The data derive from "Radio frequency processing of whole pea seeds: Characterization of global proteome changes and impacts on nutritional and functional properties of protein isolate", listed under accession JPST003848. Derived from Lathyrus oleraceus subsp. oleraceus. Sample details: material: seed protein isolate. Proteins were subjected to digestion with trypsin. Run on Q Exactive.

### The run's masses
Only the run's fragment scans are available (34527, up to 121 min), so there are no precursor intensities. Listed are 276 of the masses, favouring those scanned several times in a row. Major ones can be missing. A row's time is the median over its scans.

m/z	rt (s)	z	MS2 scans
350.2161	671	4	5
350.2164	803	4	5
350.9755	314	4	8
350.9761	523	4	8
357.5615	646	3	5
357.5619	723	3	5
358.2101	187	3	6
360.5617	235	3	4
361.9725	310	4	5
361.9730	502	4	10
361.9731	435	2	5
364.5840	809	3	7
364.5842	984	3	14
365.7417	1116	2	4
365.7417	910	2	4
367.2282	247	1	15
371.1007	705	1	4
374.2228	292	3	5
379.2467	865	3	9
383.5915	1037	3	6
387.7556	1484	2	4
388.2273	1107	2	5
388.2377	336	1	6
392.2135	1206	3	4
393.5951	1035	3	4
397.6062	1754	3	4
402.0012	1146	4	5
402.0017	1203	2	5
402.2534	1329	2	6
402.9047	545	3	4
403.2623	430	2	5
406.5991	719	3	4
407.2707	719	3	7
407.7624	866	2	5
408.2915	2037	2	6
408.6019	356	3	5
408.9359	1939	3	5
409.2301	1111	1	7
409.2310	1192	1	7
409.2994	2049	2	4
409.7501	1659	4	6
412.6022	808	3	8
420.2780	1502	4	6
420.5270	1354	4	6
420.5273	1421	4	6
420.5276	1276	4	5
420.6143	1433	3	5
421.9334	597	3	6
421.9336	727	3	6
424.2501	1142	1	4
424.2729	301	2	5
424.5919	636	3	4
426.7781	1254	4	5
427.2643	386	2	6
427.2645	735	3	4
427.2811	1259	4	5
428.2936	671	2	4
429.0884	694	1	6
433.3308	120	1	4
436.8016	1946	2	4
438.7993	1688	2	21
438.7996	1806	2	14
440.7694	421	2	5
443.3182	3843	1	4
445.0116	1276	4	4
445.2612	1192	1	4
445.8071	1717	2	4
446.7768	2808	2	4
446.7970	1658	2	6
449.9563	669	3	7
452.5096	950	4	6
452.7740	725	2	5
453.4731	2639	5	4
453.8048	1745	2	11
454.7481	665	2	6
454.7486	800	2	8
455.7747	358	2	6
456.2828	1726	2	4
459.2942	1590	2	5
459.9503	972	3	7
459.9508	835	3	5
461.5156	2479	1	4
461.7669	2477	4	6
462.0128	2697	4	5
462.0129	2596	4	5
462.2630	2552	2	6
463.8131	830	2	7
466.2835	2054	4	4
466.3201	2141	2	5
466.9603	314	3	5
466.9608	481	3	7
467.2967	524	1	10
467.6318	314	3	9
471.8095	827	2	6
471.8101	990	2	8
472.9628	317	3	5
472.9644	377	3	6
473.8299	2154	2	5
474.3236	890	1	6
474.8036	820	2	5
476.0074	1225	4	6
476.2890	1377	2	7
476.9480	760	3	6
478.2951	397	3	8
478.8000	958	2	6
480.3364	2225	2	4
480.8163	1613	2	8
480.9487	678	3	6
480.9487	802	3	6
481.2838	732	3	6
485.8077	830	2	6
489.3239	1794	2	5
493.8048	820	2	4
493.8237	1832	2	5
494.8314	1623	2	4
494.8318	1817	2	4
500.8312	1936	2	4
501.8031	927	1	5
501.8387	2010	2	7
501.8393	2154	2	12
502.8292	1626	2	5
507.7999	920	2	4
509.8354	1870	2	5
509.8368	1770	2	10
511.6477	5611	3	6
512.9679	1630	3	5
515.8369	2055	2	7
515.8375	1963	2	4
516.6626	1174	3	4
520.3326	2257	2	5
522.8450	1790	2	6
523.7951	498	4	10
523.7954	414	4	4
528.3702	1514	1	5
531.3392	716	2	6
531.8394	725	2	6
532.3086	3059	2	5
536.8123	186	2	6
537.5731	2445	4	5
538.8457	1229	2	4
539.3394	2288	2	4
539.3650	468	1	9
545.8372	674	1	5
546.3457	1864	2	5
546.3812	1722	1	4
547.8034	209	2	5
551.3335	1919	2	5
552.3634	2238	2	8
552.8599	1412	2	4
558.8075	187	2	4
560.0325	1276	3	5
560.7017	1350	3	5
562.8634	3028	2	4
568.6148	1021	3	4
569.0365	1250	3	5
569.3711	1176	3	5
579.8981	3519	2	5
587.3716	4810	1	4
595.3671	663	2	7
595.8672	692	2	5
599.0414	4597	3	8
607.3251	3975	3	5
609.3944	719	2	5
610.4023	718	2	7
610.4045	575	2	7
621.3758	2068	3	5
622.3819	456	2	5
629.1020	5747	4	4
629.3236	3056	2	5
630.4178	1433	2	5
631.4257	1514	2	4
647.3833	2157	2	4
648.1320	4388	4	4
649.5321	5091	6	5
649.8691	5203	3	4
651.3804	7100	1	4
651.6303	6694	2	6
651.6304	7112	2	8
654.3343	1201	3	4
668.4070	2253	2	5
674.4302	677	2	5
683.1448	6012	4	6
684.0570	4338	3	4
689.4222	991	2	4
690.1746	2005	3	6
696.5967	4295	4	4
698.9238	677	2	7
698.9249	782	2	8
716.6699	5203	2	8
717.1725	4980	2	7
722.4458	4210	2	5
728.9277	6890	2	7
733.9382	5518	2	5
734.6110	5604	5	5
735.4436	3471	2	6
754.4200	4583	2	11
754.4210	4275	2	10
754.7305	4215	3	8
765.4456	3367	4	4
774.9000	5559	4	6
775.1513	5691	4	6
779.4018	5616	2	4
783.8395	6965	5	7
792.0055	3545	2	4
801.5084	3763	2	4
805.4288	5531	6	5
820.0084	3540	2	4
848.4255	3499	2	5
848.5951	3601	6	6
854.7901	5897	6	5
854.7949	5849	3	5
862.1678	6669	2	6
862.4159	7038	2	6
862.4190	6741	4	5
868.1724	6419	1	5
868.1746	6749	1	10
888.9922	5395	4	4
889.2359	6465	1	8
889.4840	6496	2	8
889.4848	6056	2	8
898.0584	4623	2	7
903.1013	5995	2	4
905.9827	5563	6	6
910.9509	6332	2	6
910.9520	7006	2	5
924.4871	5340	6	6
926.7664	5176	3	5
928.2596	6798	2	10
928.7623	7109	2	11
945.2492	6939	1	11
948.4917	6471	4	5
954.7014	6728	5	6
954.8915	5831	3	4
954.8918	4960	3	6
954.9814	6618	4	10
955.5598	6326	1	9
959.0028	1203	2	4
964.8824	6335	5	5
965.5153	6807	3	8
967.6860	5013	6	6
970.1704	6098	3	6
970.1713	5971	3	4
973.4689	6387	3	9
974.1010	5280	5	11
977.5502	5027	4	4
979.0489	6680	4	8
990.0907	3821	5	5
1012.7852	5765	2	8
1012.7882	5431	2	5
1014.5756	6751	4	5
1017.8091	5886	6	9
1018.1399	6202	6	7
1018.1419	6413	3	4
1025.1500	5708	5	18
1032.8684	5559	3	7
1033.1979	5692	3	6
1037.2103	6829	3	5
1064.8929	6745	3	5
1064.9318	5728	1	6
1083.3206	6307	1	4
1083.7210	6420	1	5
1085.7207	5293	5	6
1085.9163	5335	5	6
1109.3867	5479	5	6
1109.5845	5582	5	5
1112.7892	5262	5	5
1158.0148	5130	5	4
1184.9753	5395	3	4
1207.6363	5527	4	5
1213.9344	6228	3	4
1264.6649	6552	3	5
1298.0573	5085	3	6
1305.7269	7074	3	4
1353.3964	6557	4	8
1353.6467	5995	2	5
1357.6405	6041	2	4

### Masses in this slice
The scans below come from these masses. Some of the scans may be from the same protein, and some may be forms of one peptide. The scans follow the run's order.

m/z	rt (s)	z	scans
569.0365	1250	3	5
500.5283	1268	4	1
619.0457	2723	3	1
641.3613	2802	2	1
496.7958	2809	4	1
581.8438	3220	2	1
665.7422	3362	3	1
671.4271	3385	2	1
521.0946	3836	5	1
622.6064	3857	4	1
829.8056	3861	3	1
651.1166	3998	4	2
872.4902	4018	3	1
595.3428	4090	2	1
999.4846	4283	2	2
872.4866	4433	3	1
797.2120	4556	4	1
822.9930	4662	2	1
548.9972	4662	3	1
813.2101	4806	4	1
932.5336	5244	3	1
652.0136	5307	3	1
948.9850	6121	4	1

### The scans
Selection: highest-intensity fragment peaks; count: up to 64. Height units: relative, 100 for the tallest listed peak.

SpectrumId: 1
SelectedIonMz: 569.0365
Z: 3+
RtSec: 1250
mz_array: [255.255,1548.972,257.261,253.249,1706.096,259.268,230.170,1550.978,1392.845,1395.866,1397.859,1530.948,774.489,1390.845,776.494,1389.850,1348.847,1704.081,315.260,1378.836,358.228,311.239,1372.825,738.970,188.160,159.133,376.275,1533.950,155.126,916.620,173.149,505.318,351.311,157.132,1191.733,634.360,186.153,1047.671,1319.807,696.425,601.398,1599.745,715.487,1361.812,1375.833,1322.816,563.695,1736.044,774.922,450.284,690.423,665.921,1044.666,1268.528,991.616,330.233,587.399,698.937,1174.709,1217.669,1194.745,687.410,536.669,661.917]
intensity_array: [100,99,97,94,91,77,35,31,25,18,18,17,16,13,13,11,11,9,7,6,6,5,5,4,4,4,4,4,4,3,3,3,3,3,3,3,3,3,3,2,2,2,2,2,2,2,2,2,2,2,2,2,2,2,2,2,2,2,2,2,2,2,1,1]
What each peak is: -
Peptide: no reliable match

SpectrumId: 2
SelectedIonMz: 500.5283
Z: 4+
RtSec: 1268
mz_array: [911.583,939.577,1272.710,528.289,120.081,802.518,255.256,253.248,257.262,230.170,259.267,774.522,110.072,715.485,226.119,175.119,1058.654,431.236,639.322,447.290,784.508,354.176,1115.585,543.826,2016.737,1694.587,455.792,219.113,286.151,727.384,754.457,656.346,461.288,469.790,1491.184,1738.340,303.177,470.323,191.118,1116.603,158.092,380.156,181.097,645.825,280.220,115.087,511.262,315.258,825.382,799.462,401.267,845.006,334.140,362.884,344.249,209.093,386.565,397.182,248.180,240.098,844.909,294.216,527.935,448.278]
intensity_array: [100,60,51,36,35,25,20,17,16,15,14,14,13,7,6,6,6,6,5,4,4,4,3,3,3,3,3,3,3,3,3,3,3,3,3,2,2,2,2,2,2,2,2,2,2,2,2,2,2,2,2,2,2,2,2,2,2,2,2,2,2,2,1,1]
What each peak is:
110.072  imm(H)
120.081  imm(F)
158.092  y1-NH3
175.119  y1
191.118  int(FA-CO)
219.113  int(FA)
226.119  int(QP)
230.170  whole tag
286.151  y2-NH3
294.216  b1(2+)
303.177  y2
334.140  int(FAD)
354.176  int(QPQ)
362.884  b5(3+)
386.565  b6(3+)
431.236  y3
461.288  b4-H2O(2+)
511.262  y4-NH3
528.289  y4
543.826  b5(2+)
639.322  y5-NH3
656.346  y5
715.485  b2
727.384  y6
774.522  a3
784.508  b3-H2O
802.518  b3
825.382  y7-NH3
911.583  a4
939.577  b4
1272.710  b7
Peptide: [+229.1629]-K[+229.1629]QSHFADAQPQQR (0.99)

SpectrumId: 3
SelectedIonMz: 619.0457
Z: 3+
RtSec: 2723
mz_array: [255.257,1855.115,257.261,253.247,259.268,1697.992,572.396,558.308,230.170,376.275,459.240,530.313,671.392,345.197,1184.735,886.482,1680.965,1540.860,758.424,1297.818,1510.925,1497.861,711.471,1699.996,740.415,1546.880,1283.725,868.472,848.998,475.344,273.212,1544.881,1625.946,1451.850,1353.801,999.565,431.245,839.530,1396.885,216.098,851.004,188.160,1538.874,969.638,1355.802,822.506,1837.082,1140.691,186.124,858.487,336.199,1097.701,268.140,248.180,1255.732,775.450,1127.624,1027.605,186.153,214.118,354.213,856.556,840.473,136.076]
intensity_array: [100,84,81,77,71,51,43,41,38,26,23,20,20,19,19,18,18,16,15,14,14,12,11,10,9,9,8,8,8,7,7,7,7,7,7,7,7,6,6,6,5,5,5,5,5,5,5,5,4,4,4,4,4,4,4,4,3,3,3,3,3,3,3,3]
What each peak is:
230.170  whole tag
345.197  b1
376.275  y1
431.245  a2
459.240  b2
475.344  y2
530.313  a3
558.308  b3
572.396  y3
671.392  b4
711.471  y4-NH3
758.424  b5
839.530  y5-NH3
856.556  y5
858.487  a6
868.472  b6-H2O
886.482  b6
969.638  y6
999.565  b7
1097.701  y7
1127.624  b8
1184.735  y8
1255.732  a9
1283.725  b9
1297.818  y9
1396.885  y10
1510.925  y11
1855.115  parent
Peptide: [+229.1629]-DNVISQIQRPVK[+229.1629] (0.99)

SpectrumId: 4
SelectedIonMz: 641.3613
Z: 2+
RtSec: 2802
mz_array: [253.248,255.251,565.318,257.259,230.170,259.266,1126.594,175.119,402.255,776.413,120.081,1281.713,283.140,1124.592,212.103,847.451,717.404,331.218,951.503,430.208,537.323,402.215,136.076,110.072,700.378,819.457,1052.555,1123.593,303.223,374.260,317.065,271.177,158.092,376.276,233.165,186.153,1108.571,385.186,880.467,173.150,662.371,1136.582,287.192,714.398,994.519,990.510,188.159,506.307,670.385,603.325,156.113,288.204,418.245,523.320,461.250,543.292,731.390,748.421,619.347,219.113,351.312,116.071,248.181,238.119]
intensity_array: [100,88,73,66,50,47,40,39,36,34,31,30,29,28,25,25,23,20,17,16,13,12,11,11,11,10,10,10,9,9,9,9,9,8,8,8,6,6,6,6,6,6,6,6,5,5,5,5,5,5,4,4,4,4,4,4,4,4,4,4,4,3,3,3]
What each peak is:
120.081  imm(F)
136.076  imm(Y)
158.092  y1-NH3
175.119  y1
230.170  whole tag
271.177  y2-NH3
283.140  int(PNA)
288.204  y2
303.223  a1
331.218  b1
374.260  a2
402.255  b2
418.245  y3-NH3
430.208  int(PNAF)
506.307  y4
537.323  a3
543.292  int(PNAFI)
565.318  b3
603.325  y5-NH3
662.371  b4
700.378  y6-NH3
717.404  y6
748.421  a5
776.413  b5
819.457  a6
847.451  b6
880.467  y7
951.503  y8
994.519  b7
1281.713  parent
Peptide: [+229.1629]-TAYPNAFIR (0.99)

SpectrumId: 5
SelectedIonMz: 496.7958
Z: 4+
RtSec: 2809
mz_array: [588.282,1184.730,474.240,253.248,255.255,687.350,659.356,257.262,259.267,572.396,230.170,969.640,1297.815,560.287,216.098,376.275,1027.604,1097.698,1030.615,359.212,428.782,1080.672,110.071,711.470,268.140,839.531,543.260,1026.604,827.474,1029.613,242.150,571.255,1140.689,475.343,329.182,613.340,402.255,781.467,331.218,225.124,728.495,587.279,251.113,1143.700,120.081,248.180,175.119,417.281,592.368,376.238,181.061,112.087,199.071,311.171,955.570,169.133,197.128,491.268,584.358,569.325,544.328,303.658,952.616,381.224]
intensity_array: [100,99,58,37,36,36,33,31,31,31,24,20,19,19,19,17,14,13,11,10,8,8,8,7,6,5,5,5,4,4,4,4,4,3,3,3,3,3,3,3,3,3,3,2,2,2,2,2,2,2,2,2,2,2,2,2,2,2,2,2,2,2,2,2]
Against scan 3, this peptide measures about 129.04 Da heavier. Shared peaks include that scan's y1, y2, y3, y6, y7, y8 and y9. Moved by the same mass: that scan's b1 to 474.240 (b2 here), b2 to 588.282 (b3 here), b3 to 687.350 (b4 here).
What each peak is:
112.087  imm(R-NH3)
169.133  int(PV-CO)
197.128  int(PV)
216.098  int(SQ)
230.170  whole tag
242.150  int(QI)
311.171  int(ISQ-H2O)
329.182  int(ISQ)
331.218  a1
359.212  b1
376.275  y1
428.782  y5(2+)
474.240  b2
475.343  y2
560.287  a3
571.255  b3-NH3
572.396  y3
584.358  y8-NH3(2+)
588.282  b3
659.356  a4
687.350  b4
711.470  y4-NH3
728.495  y4
839.531  y5-NH3
952.616  y6-NH3
969.640  y6
1080.672  y7-NH3
1097.698  y7
1184.730  y8
1297.815  y9
Peptide: [+229.1629]-EDNVISQIQRPVK[+229.1629] (0.99)

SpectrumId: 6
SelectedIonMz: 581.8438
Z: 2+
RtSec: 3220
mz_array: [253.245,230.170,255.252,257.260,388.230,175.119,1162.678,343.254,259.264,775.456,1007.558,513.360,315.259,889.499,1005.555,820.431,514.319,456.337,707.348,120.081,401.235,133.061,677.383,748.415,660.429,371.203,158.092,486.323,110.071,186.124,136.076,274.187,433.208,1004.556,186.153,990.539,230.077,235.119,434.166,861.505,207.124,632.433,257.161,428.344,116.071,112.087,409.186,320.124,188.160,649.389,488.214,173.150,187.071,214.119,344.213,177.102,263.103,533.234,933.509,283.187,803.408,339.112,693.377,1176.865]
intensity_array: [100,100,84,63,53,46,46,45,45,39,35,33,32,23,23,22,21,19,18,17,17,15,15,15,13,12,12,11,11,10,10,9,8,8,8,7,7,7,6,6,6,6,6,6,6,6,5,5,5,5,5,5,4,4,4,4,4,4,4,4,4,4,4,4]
What each peak is:
112.087  imm(R-NH3)
120.081  imm(F)
158.092  y1-NH3
175.119  y1
230.170  whole tag
257.161  y2-NH3
274.187  y2
315.259  a1
320.124  int(GFD)
343.254  b1
371.203  y3-NH3
388.230  y3
428.344  a2
433.208  int(IGFD)
434.166  int(GFDN)
456.337  b2
513.360  b3
632.433  a4
660.429  b4
707.348  y6
775.456  b5
803.408  y7-NH3
820.431  y7
861.505  a6
889.499  b6
1162.678  parent
Peptide: [+229.1629]-IIGFDNVR (0.99)

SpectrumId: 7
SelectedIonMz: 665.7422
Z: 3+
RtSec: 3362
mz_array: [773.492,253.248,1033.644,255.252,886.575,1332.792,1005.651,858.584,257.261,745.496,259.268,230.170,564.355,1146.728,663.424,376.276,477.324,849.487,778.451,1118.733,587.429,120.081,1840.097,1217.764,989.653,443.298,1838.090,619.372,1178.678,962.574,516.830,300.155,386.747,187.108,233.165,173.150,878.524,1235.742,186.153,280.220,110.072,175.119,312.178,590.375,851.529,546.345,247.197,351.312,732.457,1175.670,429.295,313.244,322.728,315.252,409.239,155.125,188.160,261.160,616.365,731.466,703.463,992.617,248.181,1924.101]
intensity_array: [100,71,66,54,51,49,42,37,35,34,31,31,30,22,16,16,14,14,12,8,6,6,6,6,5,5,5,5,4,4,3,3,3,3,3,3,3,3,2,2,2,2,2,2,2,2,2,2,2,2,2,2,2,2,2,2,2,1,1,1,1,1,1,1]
What each peak is:
120.081  imm(F)
187.108  int(VS)
230.170  whole tag
233.165  int(IF-CO)
261.160  int(IF)
300.155  int(GEI)
322.728  b2(2+)
376.276  y1
477.324  y2
546.345  y3-H2O
564.355  y3
587.429  b1
663.424  y4
745.496  a3
773.492  b3
778.451  y5
849.487  y6
858.584  a4
886.575  b4
962.574  y7
1005.651  a5
1033.644  b5
1118.733  a6
1146.728  b6
1217.764  b7
1332.792  b8
Peptide: [+229.1629]-K[+229.1629]GEIFLADVSTK[+229.1629] (0.99)

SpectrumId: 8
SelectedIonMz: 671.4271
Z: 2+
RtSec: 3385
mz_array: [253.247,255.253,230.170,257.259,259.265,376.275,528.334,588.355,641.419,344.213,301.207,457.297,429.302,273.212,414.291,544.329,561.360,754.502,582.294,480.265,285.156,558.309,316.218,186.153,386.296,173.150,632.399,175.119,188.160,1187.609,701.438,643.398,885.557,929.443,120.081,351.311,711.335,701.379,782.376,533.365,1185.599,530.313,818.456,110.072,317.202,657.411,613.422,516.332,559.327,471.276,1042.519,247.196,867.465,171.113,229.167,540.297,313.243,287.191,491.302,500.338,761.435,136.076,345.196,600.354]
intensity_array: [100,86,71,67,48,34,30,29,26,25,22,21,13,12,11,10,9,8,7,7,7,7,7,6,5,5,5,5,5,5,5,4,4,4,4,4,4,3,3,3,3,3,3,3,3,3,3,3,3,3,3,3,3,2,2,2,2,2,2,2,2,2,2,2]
What each peak is:
230.170  whole tag
316.218  a1
344.213  b1
376.275  y1
429.302  a2
457.297  b2
491.302  y2
500.338  a3
528.334  b3
588.355  y3
613.422  a4
641.419  b4
701.438  y4
754.502  b5
885.557  y6
Peptide: [+229.1629]-NIALIPDK[+229.1629] (0.99)

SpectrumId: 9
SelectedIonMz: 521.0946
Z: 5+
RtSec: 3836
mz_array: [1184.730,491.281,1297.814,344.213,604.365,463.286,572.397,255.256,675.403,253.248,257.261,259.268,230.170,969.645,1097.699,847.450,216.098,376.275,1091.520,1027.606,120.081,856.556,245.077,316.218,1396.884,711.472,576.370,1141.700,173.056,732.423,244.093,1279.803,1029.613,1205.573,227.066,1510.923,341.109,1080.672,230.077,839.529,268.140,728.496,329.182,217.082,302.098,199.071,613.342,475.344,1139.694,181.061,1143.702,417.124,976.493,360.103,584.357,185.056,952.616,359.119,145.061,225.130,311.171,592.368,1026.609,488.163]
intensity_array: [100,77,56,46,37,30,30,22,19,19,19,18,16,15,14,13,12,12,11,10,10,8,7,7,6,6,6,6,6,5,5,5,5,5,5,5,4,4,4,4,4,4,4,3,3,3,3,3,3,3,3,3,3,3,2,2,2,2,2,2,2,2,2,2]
Relative to scan 5, this peptide measures about 617.28 Da heavier. Shared peaks include scan 5's y1, y2, y3, y4, y6, y7, y8 and y9. Shifted by that mass: scan 5's b1 to 976.493 (b7 here), b2 to 1091.520 (b8 here), b3 to 1205.573 (b9 here).
What each peak is:
120.081  imm(F)
145.061  int(GD-CO)
173.056  int(GD)
216.098  int(SQ)
217.082  int(DE-CO)
227.066  int(DE-H2O)
230.077  int(DN)
230.170  whole tag
244.093  int(AGD)
245.077  int(DE)
302.098  int(GDE)
311.171  int(ISQ-H2O)
316.218  a1
329.182  int(ISQ)
341.109  int(EDN-H2O)
344.213  b1
359.119  int(EDN)
360.103  int(DED)
376.275  y1
417.124  int(GDED)
463.286  a2
475.344  y2
491.281  b2
572.397  y3
576.370  a3
584.357  y8-NH3(2+)
604.365  b3
675.403  b4
711.472  y4-NH3
728.496  y4
732.423  b5
839.529  y5-NH3
847.450  b6
856.556  y5
952.616  y6-NH3
969.645  y6
976.493  b7
1080.672  y7-NH3
1091.520  b8
1097.699  y7
1184.730  y8
1205.573  b9
1279.803  y9-H2O
1297.814  y9
1396.884  y10
1510.923  y11
Peptide: [+229.1629]-NFLAGDEDNVISQIQRPVK[+229.1629] (0.99)

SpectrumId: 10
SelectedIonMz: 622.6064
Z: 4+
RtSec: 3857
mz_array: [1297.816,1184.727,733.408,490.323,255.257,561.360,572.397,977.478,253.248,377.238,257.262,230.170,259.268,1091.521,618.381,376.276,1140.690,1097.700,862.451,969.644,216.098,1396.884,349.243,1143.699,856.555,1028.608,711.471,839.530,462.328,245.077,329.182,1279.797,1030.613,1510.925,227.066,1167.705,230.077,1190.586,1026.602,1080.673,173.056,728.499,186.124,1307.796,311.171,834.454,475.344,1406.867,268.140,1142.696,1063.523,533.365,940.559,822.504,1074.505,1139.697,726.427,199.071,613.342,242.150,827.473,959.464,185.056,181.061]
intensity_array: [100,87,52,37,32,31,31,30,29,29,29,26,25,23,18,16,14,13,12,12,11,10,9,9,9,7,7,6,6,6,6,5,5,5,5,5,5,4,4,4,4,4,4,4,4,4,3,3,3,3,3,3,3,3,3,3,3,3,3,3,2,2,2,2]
Against scan 9, this peptide measures about 114.04 Da lighter. The peaks in common include that scan's y4, y5, y6, y7, y8, y9, y10 and y11. Moved by the same mass: scan 9's b2 to 377.238 (b1 here), b3 to 490.323 (b2 here), b4 to 561.360 (b3 here), b5 to 618.381 (b4 here), b6 to 733.408 (b5 here).
What each peak is:
173.056  int(GD)
216.098  int(SQ)
227.066  int(DE-H2O)
230.077  int(DN)
230.170  whole tag
242.150  int(QI)
245.077  int(DE)
311.171  int(ISQ-H2O)
329.182  int(ISQ)
349.243  a1
376.276  y1
377.238  b1
462.328  a2
475.344  y2
490.323  b2
533.365  a3
561.360  b3
572.397  y3
618.381  b4
711.471  y4-NH3
728.499  y4
733.408  b5
834.454  a6
839.530  y5-NH3
856.555  y5
862.451  b6
959.464  b7-H2O
969.644  y6
977.478  b7
1063.523  a8
1080.673  y7-NH3
1091.521  b8
1097.700  y7
1167.705  y8-NH3
1184.727  y8
1190.586  b9
1279.797  y9-H2O
1297.816  y9
1396.884  y10
1510.925  y11
Peptide: [+229.1629]-FLAGDEDNVISQIQRPVK[+229.1629] (0.99)

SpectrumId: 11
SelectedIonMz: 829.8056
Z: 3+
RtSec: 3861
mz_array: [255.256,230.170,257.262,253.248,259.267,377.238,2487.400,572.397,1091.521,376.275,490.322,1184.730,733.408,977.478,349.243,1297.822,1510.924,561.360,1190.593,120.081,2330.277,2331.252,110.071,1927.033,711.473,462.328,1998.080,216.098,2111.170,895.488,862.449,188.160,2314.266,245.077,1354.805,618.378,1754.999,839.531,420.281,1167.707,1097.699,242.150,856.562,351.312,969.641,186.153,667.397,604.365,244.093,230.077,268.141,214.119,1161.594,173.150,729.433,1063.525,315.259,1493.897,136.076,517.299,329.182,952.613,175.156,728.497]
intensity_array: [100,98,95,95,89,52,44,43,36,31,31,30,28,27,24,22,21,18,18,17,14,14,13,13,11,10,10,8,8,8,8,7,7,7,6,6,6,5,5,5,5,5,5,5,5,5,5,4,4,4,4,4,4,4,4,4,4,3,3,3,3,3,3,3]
The same neutral mass as scan 10, in a different charge state and at about the same time. Shared peaks include that scan's y3, y4, y5, y6, y7, y8, y9 and y11.
What each peak is:
120.081  imm(F)
214.119  int(NV)
216.098  int(SQ)
230.077  int(DN)
230.170  whole tag
242.150  int(QI)
244.093  int(AGD)
245.077  int(DE)
329.182  int(ISQ)
349.243  a1
376.275  y1
377.238  b1
462.328  a2
490.322  b2
561.360  b3
572.397  y3
618.378  b4
711.473  y4-NH3
728.497  y4
733.408  b5
839.531  y5-NH3
856.562  y5
862.449  b6
952.613  y6-NH3
969.641  y6
977.478  b7
1063.525  a8
1091.521  b8
1097.699  y7
1167.707  y8-NH3
1184.730  y8
1190.593  b9
1297.822  y9
1493.897  y11-NH3
1510.924  y11
1754.999  y13
1927.033  y15
1998.080  y16
2111.170  y17
2487.400  parent
Peptide: [+229.1629]-FLAGDEDNVISQIQRPVK[+229.1629] (0.99)

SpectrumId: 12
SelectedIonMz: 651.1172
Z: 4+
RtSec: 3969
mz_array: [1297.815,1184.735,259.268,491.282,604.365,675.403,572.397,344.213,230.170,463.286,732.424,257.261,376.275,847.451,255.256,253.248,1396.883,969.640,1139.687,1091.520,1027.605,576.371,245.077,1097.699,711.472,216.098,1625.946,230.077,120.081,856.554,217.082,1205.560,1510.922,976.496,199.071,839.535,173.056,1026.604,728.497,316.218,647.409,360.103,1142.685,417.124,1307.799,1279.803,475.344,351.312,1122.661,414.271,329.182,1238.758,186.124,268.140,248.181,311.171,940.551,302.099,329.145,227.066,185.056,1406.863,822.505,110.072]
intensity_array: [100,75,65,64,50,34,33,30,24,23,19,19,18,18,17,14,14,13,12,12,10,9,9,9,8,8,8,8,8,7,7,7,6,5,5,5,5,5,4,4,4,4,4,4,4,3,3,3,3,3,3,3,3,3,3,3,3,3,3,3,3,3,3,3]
The same neutral mass as scan 9, in a different charge state, but 2 min later. Shared peaks include scan 9's y4, y5, y6, y7, y8, y9, y10 and y11.
What each peak is:
120.081  imm(F)
173.056  int(GD)
216.098  int(SQ)
217.082  int(DE-CO)
227.066  int(DE-H2O)
230.077  int(DN)
230.170  whole tag
245.077  int(DE)
302.099  int(GDE)
311.171  int(ISQ-H2O)
316.218  a1
329.145  int(DNV)
329.182  int(ISQ)
344.213  b1
360.103  int(DED)
376.275  y1
417.124  int(GDED)
463.286  a2
475.344  y2
491.282  b2
572.397  y3
576.371  a3
604.365  b3
647.409  a4
675.403  b4
711.472  y4-NH3
728.497  y4
732.424  b5
839.535  y5-NH3
847.451  b6
856.554  y5
969.640  y6
976.496  b7
1091.520  b8
1097.699  y7
1184.735  y8
1205.560  b9
1279.803  y9-H2O
1297.815  y9
1396.883  y10
1510.922  y11
1625.946  y12
Peptide: [+229.1629]-NFLAGDEDNVISQIQRPVK[+229.1629] (0.99)

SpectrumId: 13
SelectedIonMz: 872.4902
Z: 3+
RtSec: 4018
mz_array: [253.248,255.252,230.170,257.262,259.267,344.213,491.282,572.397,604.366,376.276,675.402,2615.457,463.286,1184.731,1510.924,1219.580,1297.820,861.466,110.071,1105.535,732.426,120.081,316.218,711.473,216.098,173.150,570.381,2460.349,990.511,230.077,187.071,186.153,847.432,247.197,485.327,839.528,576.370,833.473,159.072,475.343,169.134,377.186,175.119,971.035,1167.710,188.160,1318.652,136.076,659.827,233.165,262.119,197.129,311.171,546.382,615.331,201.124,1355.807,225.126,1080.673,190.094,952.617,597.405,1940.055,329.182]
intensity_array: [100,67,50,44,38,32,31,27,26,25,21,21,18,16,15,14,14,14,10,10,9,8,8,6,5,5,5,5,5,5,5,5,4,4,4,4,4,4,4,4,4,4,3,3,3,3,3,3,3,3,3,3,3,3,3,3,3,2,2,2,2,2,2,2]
What each peak is: -
Peptide: none found

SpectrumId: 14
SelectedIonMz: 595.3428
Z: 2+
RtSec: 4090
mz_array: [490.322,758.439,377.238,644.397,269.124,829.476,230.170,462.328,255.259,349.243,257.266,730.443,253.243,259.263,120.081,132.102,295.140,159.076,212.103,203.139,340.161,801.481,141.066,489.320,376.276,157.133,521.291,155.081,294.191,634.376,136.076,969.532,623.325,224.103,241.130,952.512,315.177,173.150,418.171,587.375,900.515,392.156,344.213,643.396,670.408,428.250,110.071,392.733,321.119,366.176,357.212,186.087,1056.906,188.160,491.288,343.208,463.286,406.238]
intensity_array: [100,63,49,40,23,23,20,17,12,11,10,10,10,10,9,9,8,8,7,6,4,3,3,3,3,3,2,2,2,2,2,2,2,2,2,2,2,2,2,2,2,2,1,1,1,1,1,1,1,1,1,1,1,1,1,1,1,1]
What each peak is:
120.081  imm(F)
132.102  y1
141.066  int(AS-H2O)
155.081  int(PG)
159.076  int(AS)
186.087  int(NA)
203.139  y2
230.170  whole tag
269.124  int(PGN)
340.161  int(PGNA)
349.243  a1
377.238  b1
462.328  a2
490.322  b2
587.375  b3
644.397  b4
730.443  a5
758.439  b5
801.481  a6
829.476  b6
900.515  b7
969.532  b8-H2O
Peptide: [+229.1629]-FIPGNAASAI (0.99)

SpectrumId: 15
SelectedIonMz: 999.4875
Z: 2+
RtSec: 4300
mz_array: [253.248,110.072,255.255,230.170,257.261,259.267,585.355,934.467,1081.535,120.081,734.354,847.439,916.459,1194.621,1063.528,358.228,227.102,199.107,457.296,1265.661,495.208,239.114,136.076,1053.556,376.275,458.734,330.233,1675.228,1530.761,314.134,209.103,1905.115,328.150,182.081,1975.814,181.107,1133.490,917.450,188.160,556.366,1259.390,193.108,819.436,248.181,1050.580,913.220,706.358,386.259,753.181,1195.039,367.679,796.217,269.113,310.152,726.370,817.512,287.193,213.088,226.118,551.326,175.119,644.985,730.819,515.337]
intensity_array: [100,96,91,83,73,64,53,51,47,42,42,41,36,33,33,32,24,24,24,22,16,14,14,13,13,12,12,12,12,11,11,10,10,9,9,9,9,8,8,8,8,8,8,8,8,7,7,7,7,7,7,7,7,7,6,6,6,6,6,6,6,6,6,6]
What each peak is:
110.072  imm(H)
120.081  imm(F)
136.076  imm(Y)
181.107  int(AH-CO)
182.081  y1
199.107  int(TP)
209.103  int(AH)
227.102  int(PE)
230.170  whole tag
239.114  int(HT)
269.113  y2
310.152  int(AHT)
314.134  int(PES)
328.150  int(TPE)
330.233  a1
358.228  b1
457.296  b2
495.208  y4
585.355  b3
706.358  a4
734.354  b4
819.436  a5
847.439  b5
916.459  b6-H2O
934.467  b6
1063.528  b7-H2O
1081.535  b7
1194.621  b8
1265.661  b9
Peptide: [+229.1629]-QVQC[+45.9877]ISFIAHTPESY (0.90)

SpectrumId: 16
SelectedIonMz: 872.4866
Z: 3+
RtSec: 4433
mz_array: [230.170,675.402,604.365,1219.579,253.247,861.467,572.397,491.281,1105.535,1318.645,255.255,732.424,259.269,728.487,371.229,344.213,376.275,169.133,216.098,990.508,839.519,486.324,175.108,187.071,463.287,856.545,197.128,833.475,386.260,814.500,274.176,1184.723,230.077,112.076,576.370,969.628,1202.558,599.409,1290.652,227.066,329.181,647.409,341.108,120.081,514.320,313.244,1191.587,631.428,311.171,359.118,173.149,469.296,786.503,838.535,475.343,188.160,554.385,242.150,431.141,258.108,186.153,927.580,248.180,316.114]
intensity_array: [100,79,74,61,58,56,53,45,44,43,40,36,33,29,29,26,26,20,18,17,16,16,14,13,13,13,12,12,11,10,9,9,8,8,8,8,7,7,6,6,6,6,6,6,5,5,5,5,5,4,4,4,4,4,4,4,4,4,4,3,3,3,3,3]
What each peak is: -
Peptide: unidentified

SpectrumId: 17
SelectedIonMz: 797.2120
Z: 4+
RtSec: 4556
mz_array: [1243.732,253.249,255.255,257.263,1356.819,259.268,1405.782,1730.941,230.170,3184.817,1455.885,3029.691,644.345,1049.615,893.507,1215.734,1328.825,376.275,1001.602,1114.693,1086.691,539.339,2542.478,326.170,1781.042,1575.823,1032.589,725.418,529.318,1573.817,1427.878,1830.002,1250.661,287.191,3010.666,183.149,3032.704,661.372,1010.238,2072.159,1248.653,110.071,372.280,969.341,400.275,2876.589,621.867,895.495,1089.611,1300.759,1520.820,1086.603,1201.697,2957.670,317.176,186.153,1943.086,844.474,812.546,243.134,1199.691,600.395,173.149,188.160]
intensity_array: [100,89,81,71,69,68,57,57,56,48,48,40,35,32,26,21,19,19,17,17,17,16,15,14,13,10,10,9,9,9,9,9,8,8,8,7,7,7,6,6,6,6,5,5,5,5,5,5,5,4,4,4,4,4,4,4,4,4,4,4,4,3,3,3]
What each peak is:
230.170  whole tag
243.134  int(LE)
287.191  b1
326.170  int(PID)
372.280  a2
376.275  y1
400.275  b2
529.318  b3
539.339  y2
600.395  int(K[+229.1629]IE)
644.345  b4
725.418  y3
893.507  y5
1001.602  b5
1032.589  y6-NH3
1049.615  y6
1086.691  a6
1114.693  b6
1215.734  a7
1243.732  b7
1328.825  a8
1356.819  b8
1405.782  y9
1427.878  a9
1455.885  b9
1520.820  y10
1730.941  y12
1781.042  b12
1830.002  y13
1943.086  y14
2542.478  y17
Peptide: [+229.1629]-GLEDK[+229.1629]IELVPIDLQDRPAWYK[+229.1629] (0.99)

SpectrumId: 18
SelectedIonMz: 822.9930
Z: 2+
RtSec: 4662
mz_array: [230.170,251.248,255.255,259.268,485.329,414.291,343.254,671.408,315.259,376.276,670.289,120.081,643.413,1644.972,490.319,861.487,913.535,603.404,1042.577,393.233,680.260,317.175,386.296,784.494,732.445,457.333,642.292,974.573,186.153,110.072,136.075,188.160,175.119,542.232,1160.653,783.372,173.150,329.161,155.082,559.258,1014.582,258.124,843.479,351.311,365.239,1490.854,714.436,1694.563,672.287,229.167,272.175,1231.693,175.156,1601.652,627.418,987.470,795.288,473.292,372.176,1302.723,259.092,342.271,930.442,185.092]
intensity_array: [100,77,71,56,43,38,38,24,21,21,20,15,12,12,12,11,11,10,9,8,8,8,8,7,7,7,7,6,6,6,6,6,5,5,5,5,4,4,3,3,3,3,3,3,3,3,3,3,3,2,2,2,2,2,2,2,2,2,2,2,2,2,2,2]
What each peak is:
230.170  whole tag
315.259  a1
329.161  int(AAW)
343.254  b1
372.176  int(IEE)
376.276  y1
386.296  a2
414.291  b2
457.333  a3
473.292  y2-NH3
485.329  b3
490.319  y2
603.404  y3
643.413  a4
671.408  b4
714.436  y4-H2O
732.445  y4
784.494  b5
843.479  y5-H2O
861.487  y5
913.535  b6
974.573  y6
1014.582  a7
1042.577  b7
1160.653  y7
1231.693  y8
1302.723  y9
1644.972  parent
Peptide: [+229.1629]-LAAWIEELNK[+229.1629] (0.99)

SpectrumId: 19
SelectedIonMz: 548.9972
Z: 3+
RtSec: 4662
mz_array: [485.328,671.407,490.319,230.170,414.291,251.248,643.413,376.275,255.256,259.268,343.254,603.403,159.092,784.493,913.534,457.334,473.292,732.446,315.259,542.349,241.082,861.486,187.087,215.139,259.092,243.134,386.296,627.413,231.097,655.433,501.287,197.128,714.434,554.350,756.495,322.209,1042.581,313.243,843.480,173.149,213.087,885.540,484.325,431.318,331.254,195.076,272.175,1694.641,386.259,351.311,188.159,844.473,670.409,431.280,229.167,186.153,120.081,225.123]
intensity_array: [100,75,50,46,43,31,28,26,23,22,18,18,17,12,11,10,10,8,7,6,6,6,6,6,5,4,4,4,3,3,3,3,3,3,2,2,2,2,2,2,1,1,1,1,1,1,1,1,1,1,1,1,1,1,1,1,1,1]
The same neutral mass as scan 18, in a different charge state and at about the same time. Shared peaks include that scan's b5, b6, b7, y1, y2, y3, y4 and y5.
What each peak is:
159.092  imm(W)
215.139  int(IE-CO)
225.123  int(IE-H2O)
230.170  whole tag
231.097  int(EE-CO)
241.082  int(EE-H2O)
243.134  int(IE)
259.092  int(EE)
315.259  a1
343.254  b1
376.275  y1
386.296  a2
414.291  b2
457.334  a3
473.292  y2-NH3
485.328  b3
490.319  y2
603.403  y3
643.413  a4
671.407  b4
714.434  y4-H2O
732.446  y4
756.495  a5
784.493  b5
843.480  y5-H2O
861.486  y5
885.540  a6
913.534  b6
1042.581  b7
Peptide: [+229.1629]-LAAWIEELNK[+229.1629] (0.99)

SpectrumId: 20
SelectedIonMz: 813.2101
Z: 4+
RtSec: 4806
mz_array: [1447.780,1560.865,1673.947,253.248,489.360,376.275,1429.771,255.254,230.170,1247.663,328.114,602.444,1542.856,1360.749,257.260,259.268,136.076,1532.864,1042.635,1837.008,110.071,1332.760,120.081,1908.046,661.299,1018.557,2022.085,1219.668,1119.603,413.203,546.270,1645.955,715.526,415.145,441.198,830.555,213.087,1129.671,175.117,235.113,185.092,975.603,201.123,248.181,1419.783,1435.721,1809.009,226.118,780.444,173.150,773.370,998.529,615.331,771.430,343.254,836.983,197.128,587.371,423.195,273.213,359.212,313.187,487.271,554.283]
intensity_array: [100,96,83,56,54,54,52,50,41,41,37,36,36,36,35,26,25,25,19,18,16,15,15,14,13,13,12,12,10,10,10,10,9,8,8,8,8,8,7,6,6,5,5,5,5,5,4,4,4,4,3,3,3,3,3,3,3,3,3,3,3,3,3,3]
What each peak is:
136.076  imm(Y)
185.092  int(SP)
201.123  int(IS)
213.087  int(PD)
230.170  whole tag
328.114  int(PDD)
376.275  y1
415.145  int(SPDD)
441.198  int(PDDI)
489.360  y2
546.270  b3
554.283  int(PDDIL)
587.371  int(K[+229.1629]TQ)
602.444  y3
615.331  b7-H2O(2+)
661.299  b4
715.526  y4
830.555  y5
1018.557  b5
1042.635  y7
1119.603  b6
1129.671  y8
1219.668  a7
1247.663  b7
1332.760  a8
1360.749  b8
1419.783  a9
1429.771  b9-H2O
1447.780  b9
1532.864  a10
1542.856  b10-H2O
1560.865  b10
1645.955  a11
1673.947  b11
1809.009  a12
1837.008  b12
1908.046  b13
2022.085  b14
Peptide: [+229.1629]-NSDDK[+229.1629]TQISLLYANVSPDDILLK[+229.1629] (0.99)

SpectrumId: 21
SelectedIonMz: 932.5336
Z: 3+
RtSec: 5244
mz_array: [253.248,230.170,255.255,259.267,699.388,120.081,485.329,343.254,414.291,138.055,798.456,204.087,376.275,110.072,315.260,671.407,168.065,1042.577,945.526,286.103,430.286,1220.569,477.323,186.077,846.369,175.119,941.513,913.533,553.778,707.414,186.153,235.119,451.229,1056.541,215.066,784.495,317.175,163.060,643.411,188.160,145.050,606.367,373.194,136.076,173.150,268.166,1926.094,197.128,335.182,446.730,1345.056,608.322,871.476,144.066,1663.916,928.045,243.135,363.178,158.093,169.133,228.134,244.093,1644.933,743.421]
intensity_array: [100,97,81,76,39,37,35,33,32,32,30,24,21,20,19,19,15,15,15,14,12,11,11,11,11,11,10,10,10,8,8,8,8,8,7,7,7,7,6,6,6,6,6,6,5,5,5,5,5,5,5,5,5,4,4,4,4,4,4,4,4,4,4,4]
Against scan 18, this peptide measures about 1150.61 Da heavier. Shared peaks include that scan's b1, b2, b3, b4, b5, b6, b7 and y1.
What each peak is:
136.076  imm(Y)
230.170  whole tag
315.260  a1
343.254  b1
376.275  y1
414.291  b2
477.323  y2
485.329  b3
606.367  y3
643.411  a4
671.407  b4
707.414  y4
784.495  b5
913.533  b6
928.045  b12(2+)
941.513  y6
1042.577  b7
1056.541  y7
1926.094  b13
Peptide: [+229.1629]-LAAWIEELNK[+229.1629]IDAYTETK[+229.1629] (0.99)

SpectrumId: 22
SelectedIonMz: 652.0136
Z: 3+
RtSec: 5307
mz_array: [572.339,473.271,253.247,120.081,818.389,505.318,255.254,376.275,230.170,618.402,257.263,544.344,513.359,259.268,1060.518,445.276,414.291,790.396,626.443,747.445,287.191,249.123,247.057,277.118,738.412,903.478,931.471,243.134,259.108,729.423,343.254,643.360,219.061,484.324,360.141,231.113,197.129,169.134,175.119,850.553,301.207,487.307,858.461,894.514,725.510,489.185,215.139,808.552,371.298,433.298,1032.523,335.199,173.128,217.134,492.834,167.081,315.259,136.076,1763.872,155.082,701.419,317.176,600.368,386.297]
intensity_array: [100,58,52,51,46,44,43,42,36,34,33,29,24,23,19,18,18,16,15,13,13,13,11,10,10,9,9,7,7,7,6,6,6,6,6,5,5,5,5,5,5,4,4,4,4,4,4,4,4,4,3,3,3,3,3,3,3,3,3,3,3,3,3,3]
What each peak is:
120.081  imm(F)
169.134  int(VP-CO)
197.129  int(VP)
215.139  int(LE-CO)
219.061  int(PC[+45.9877]-CO)
230.170  whole tag
243.134  int(LE)
247.057  int(PC[+45.9877])
249.123  int(EF-CO)
259.108  int(EF-H2O)
277.118  int(EF)
287.191  b1
360.141  int(PC[+45.9877]L)
376.275  y1
445.276  a2
473.271  b2
487.307  y2-H2O
489.185  int(PC[+45.9877]LE)
505.318  y2
544.344  a3
572.339  b3
618.402  y3
747.445  y4
790.396  a5
818.389  b5
894.514  y5
903.478  a6
931.471  b6
1032.523  a7
1060.518  b7
Peptide: [+229.1629]-GWVPC[+45.9877]LEFELEK[+229.1629] (0.90)

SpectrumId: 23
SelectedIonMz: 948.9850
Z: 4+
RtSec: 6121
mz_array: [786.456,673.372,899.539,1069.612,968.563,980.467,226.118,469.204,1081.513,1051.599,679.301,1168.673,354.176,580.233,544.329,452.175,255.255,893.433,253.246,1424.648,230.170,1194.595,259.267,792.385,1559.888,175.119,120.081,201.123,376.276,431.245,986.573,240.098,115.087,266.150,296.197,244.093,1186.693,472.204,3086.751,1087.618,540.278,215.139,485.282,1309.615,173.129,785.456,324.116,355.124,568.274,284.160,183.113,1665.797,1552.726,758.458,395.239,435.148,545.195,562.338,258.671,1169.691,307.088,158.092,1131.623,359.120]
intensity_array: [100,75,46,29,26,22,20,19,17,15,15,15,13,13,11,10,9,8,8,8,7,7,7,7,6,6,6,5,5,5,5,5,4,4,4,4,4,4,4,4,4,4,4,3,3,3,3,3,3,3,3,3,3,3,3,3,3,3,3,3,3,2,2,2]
What each peak is:
158.092  y1-NH3
173.129  int(SI-CO)
175.119  y1
183.113  int(SI-H2O)
201.123  int(SI)
215.139  int(LT)
226.118  int(PQ)
230.170  whole tag
244.093  int(QD)
307.088  y2-NH3
324.116  y2
354.176  int(PQQ)
359.120  int(QDD)
431.245  b2
435.148  y3-NH3
452.175  y3
469.204  int(PQQD)
472.204  int(LQDD)
544.329  b3
568.274  int(PQQDV)
580.233  y4
673.372  b4
679.301  y5
758.458  a5
786.456  b5
792.385  y6
893.433  y7
899.539  b6
968.563  b7-H2O
980.467  y8
986.573  b7
1069.612  b8-H2O
1081.513  y9
1087.618  b8
1168.673  b9-H2O
1186.693  b9
1194.595  y10
1309.615  y11
1424.648  y12
1665.797  y14
Peptide: [+229.1629]-NSIELLSTVLSSSPQQDVLQDDLTSTLVQQC[+45.9877]R (0.90)

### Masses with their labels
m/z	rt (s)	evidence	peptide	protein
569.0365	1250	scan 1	no label	-
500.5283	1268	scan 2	[+229.1629]-K[+229.1629]QSHFADAQPQQR	Vicilin (P13918)
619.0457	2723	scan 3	[+229.1629]-DNVISQIQRPVK[+229.1629]	Vicilin (P13918)
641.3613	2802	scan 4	[+229.1629]-TAYPNAFIR	a variant or close relative of RBCS.3A
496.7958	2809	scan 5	[+229.1629]-EDNVISQIQRPVK[+229.1629]	Vicilin (P13918)
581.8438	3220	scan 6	[+229.1629]-IIGFDNVR	RBCS.3A (or a close relative)
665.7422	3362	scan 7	[+229.1629]-K[+229.1629]GEIFLADVSTK[+229.1629]	Uncharacterized protein (A0A9D4XIS5)
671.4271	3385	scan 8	[+229.1629]-NIALIPDK[+229.1629]	NADH-cytochrome b5 reductase (A0A9D4XCF2)
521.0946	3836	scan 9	[+229.1629]-NFLAGDEDNVISQIQRPVK[+229.1629]	Vicilin (P13918)
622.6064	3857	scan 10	[+229.1629]-FLAGDEDNVISQIQRPVK[+229.1629]	Vicilin (P13918)
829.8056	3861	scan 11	[+229.1629]-FLAGDEDNVISQIQRPVK[+229.1629]	Vicilin (P13918)
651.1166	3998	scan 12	[+229.1629]-NFLAGDEDNVISQIQRPVK[+229.1629]	Vicilin (P13918)
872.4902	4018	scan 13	no label	-
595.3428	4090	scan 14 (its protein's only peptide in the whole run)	[+229.1629]-FIPGNAASAI	Peptide-methionine (R)-S-oxide reductase (A0A9D5H0B9) (rests on one peptide)
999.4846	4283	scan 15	[+229.1629]-QVQC[+45.9877]ISFIAHTPESY	RBCS.3A (or a close relative)
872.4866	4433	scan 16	no label	-
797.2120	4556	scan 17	[+229.1629]-GLEDK[+229.1629]IELVPIDLQDRPAWYK[+229.1629]	GST
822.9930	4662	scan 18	[+229.1629]-LAAWIEELNK[+229.1629]	GST
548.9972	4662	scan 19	[+229.1629]-LAAWIEELNK[+229.1629]	GST
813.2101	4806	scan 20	[+229.1629]-NSDDK[+229.1629]TQISLLYANVSPDDILLK[+229.1629]	NADH-cytochrome b5 reductase (A0A9D4XCF2)
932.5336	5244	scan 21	[+229.1629]-LAAWIEELNK[+229.1629]IDAYTETK[+229.1629]	GST
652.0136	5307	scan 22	[+229.1629]-GWVPC[+45.9877]LEFELEK[+229.1629]	RBCS.3A (or a close relative)
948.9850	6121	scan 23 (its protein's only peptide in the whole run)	[+229.1629]-NSIELLSTVLSSSPQQDVLQDDLTSTLVQQC[+45.9877]R	TOM1-like protein 2 (A0A9D4YIG7) (rests on one peptide)

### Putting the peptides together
- Scans 2, 3, 5, 9, 10, 11 and 12: 5 peptides of Vicilin (P13918). These scans cover residues 396-414 and 433-445 of its 459 residues.
- Scans 4, 6, 15 and 22: 4 peptides of Ribulose bisphosphate carboxylase small subunit, chloroplastic 3 (RBCS.3A, P07689) or of its close relatives.
- Scans 8 and 20: 2 peptides of NADH-cytochrome b5 reductase (KIW84_041359, A0A9D4XCF2). These scans cover residues 77-84 and 220-242 of its 335 residues.
- Scans 17, 18, 19 and 21: 3 peptides of glutathione transferase (GST, Q76KW1). These scans cover residues 47-67 and 199-216 of its 234 residues.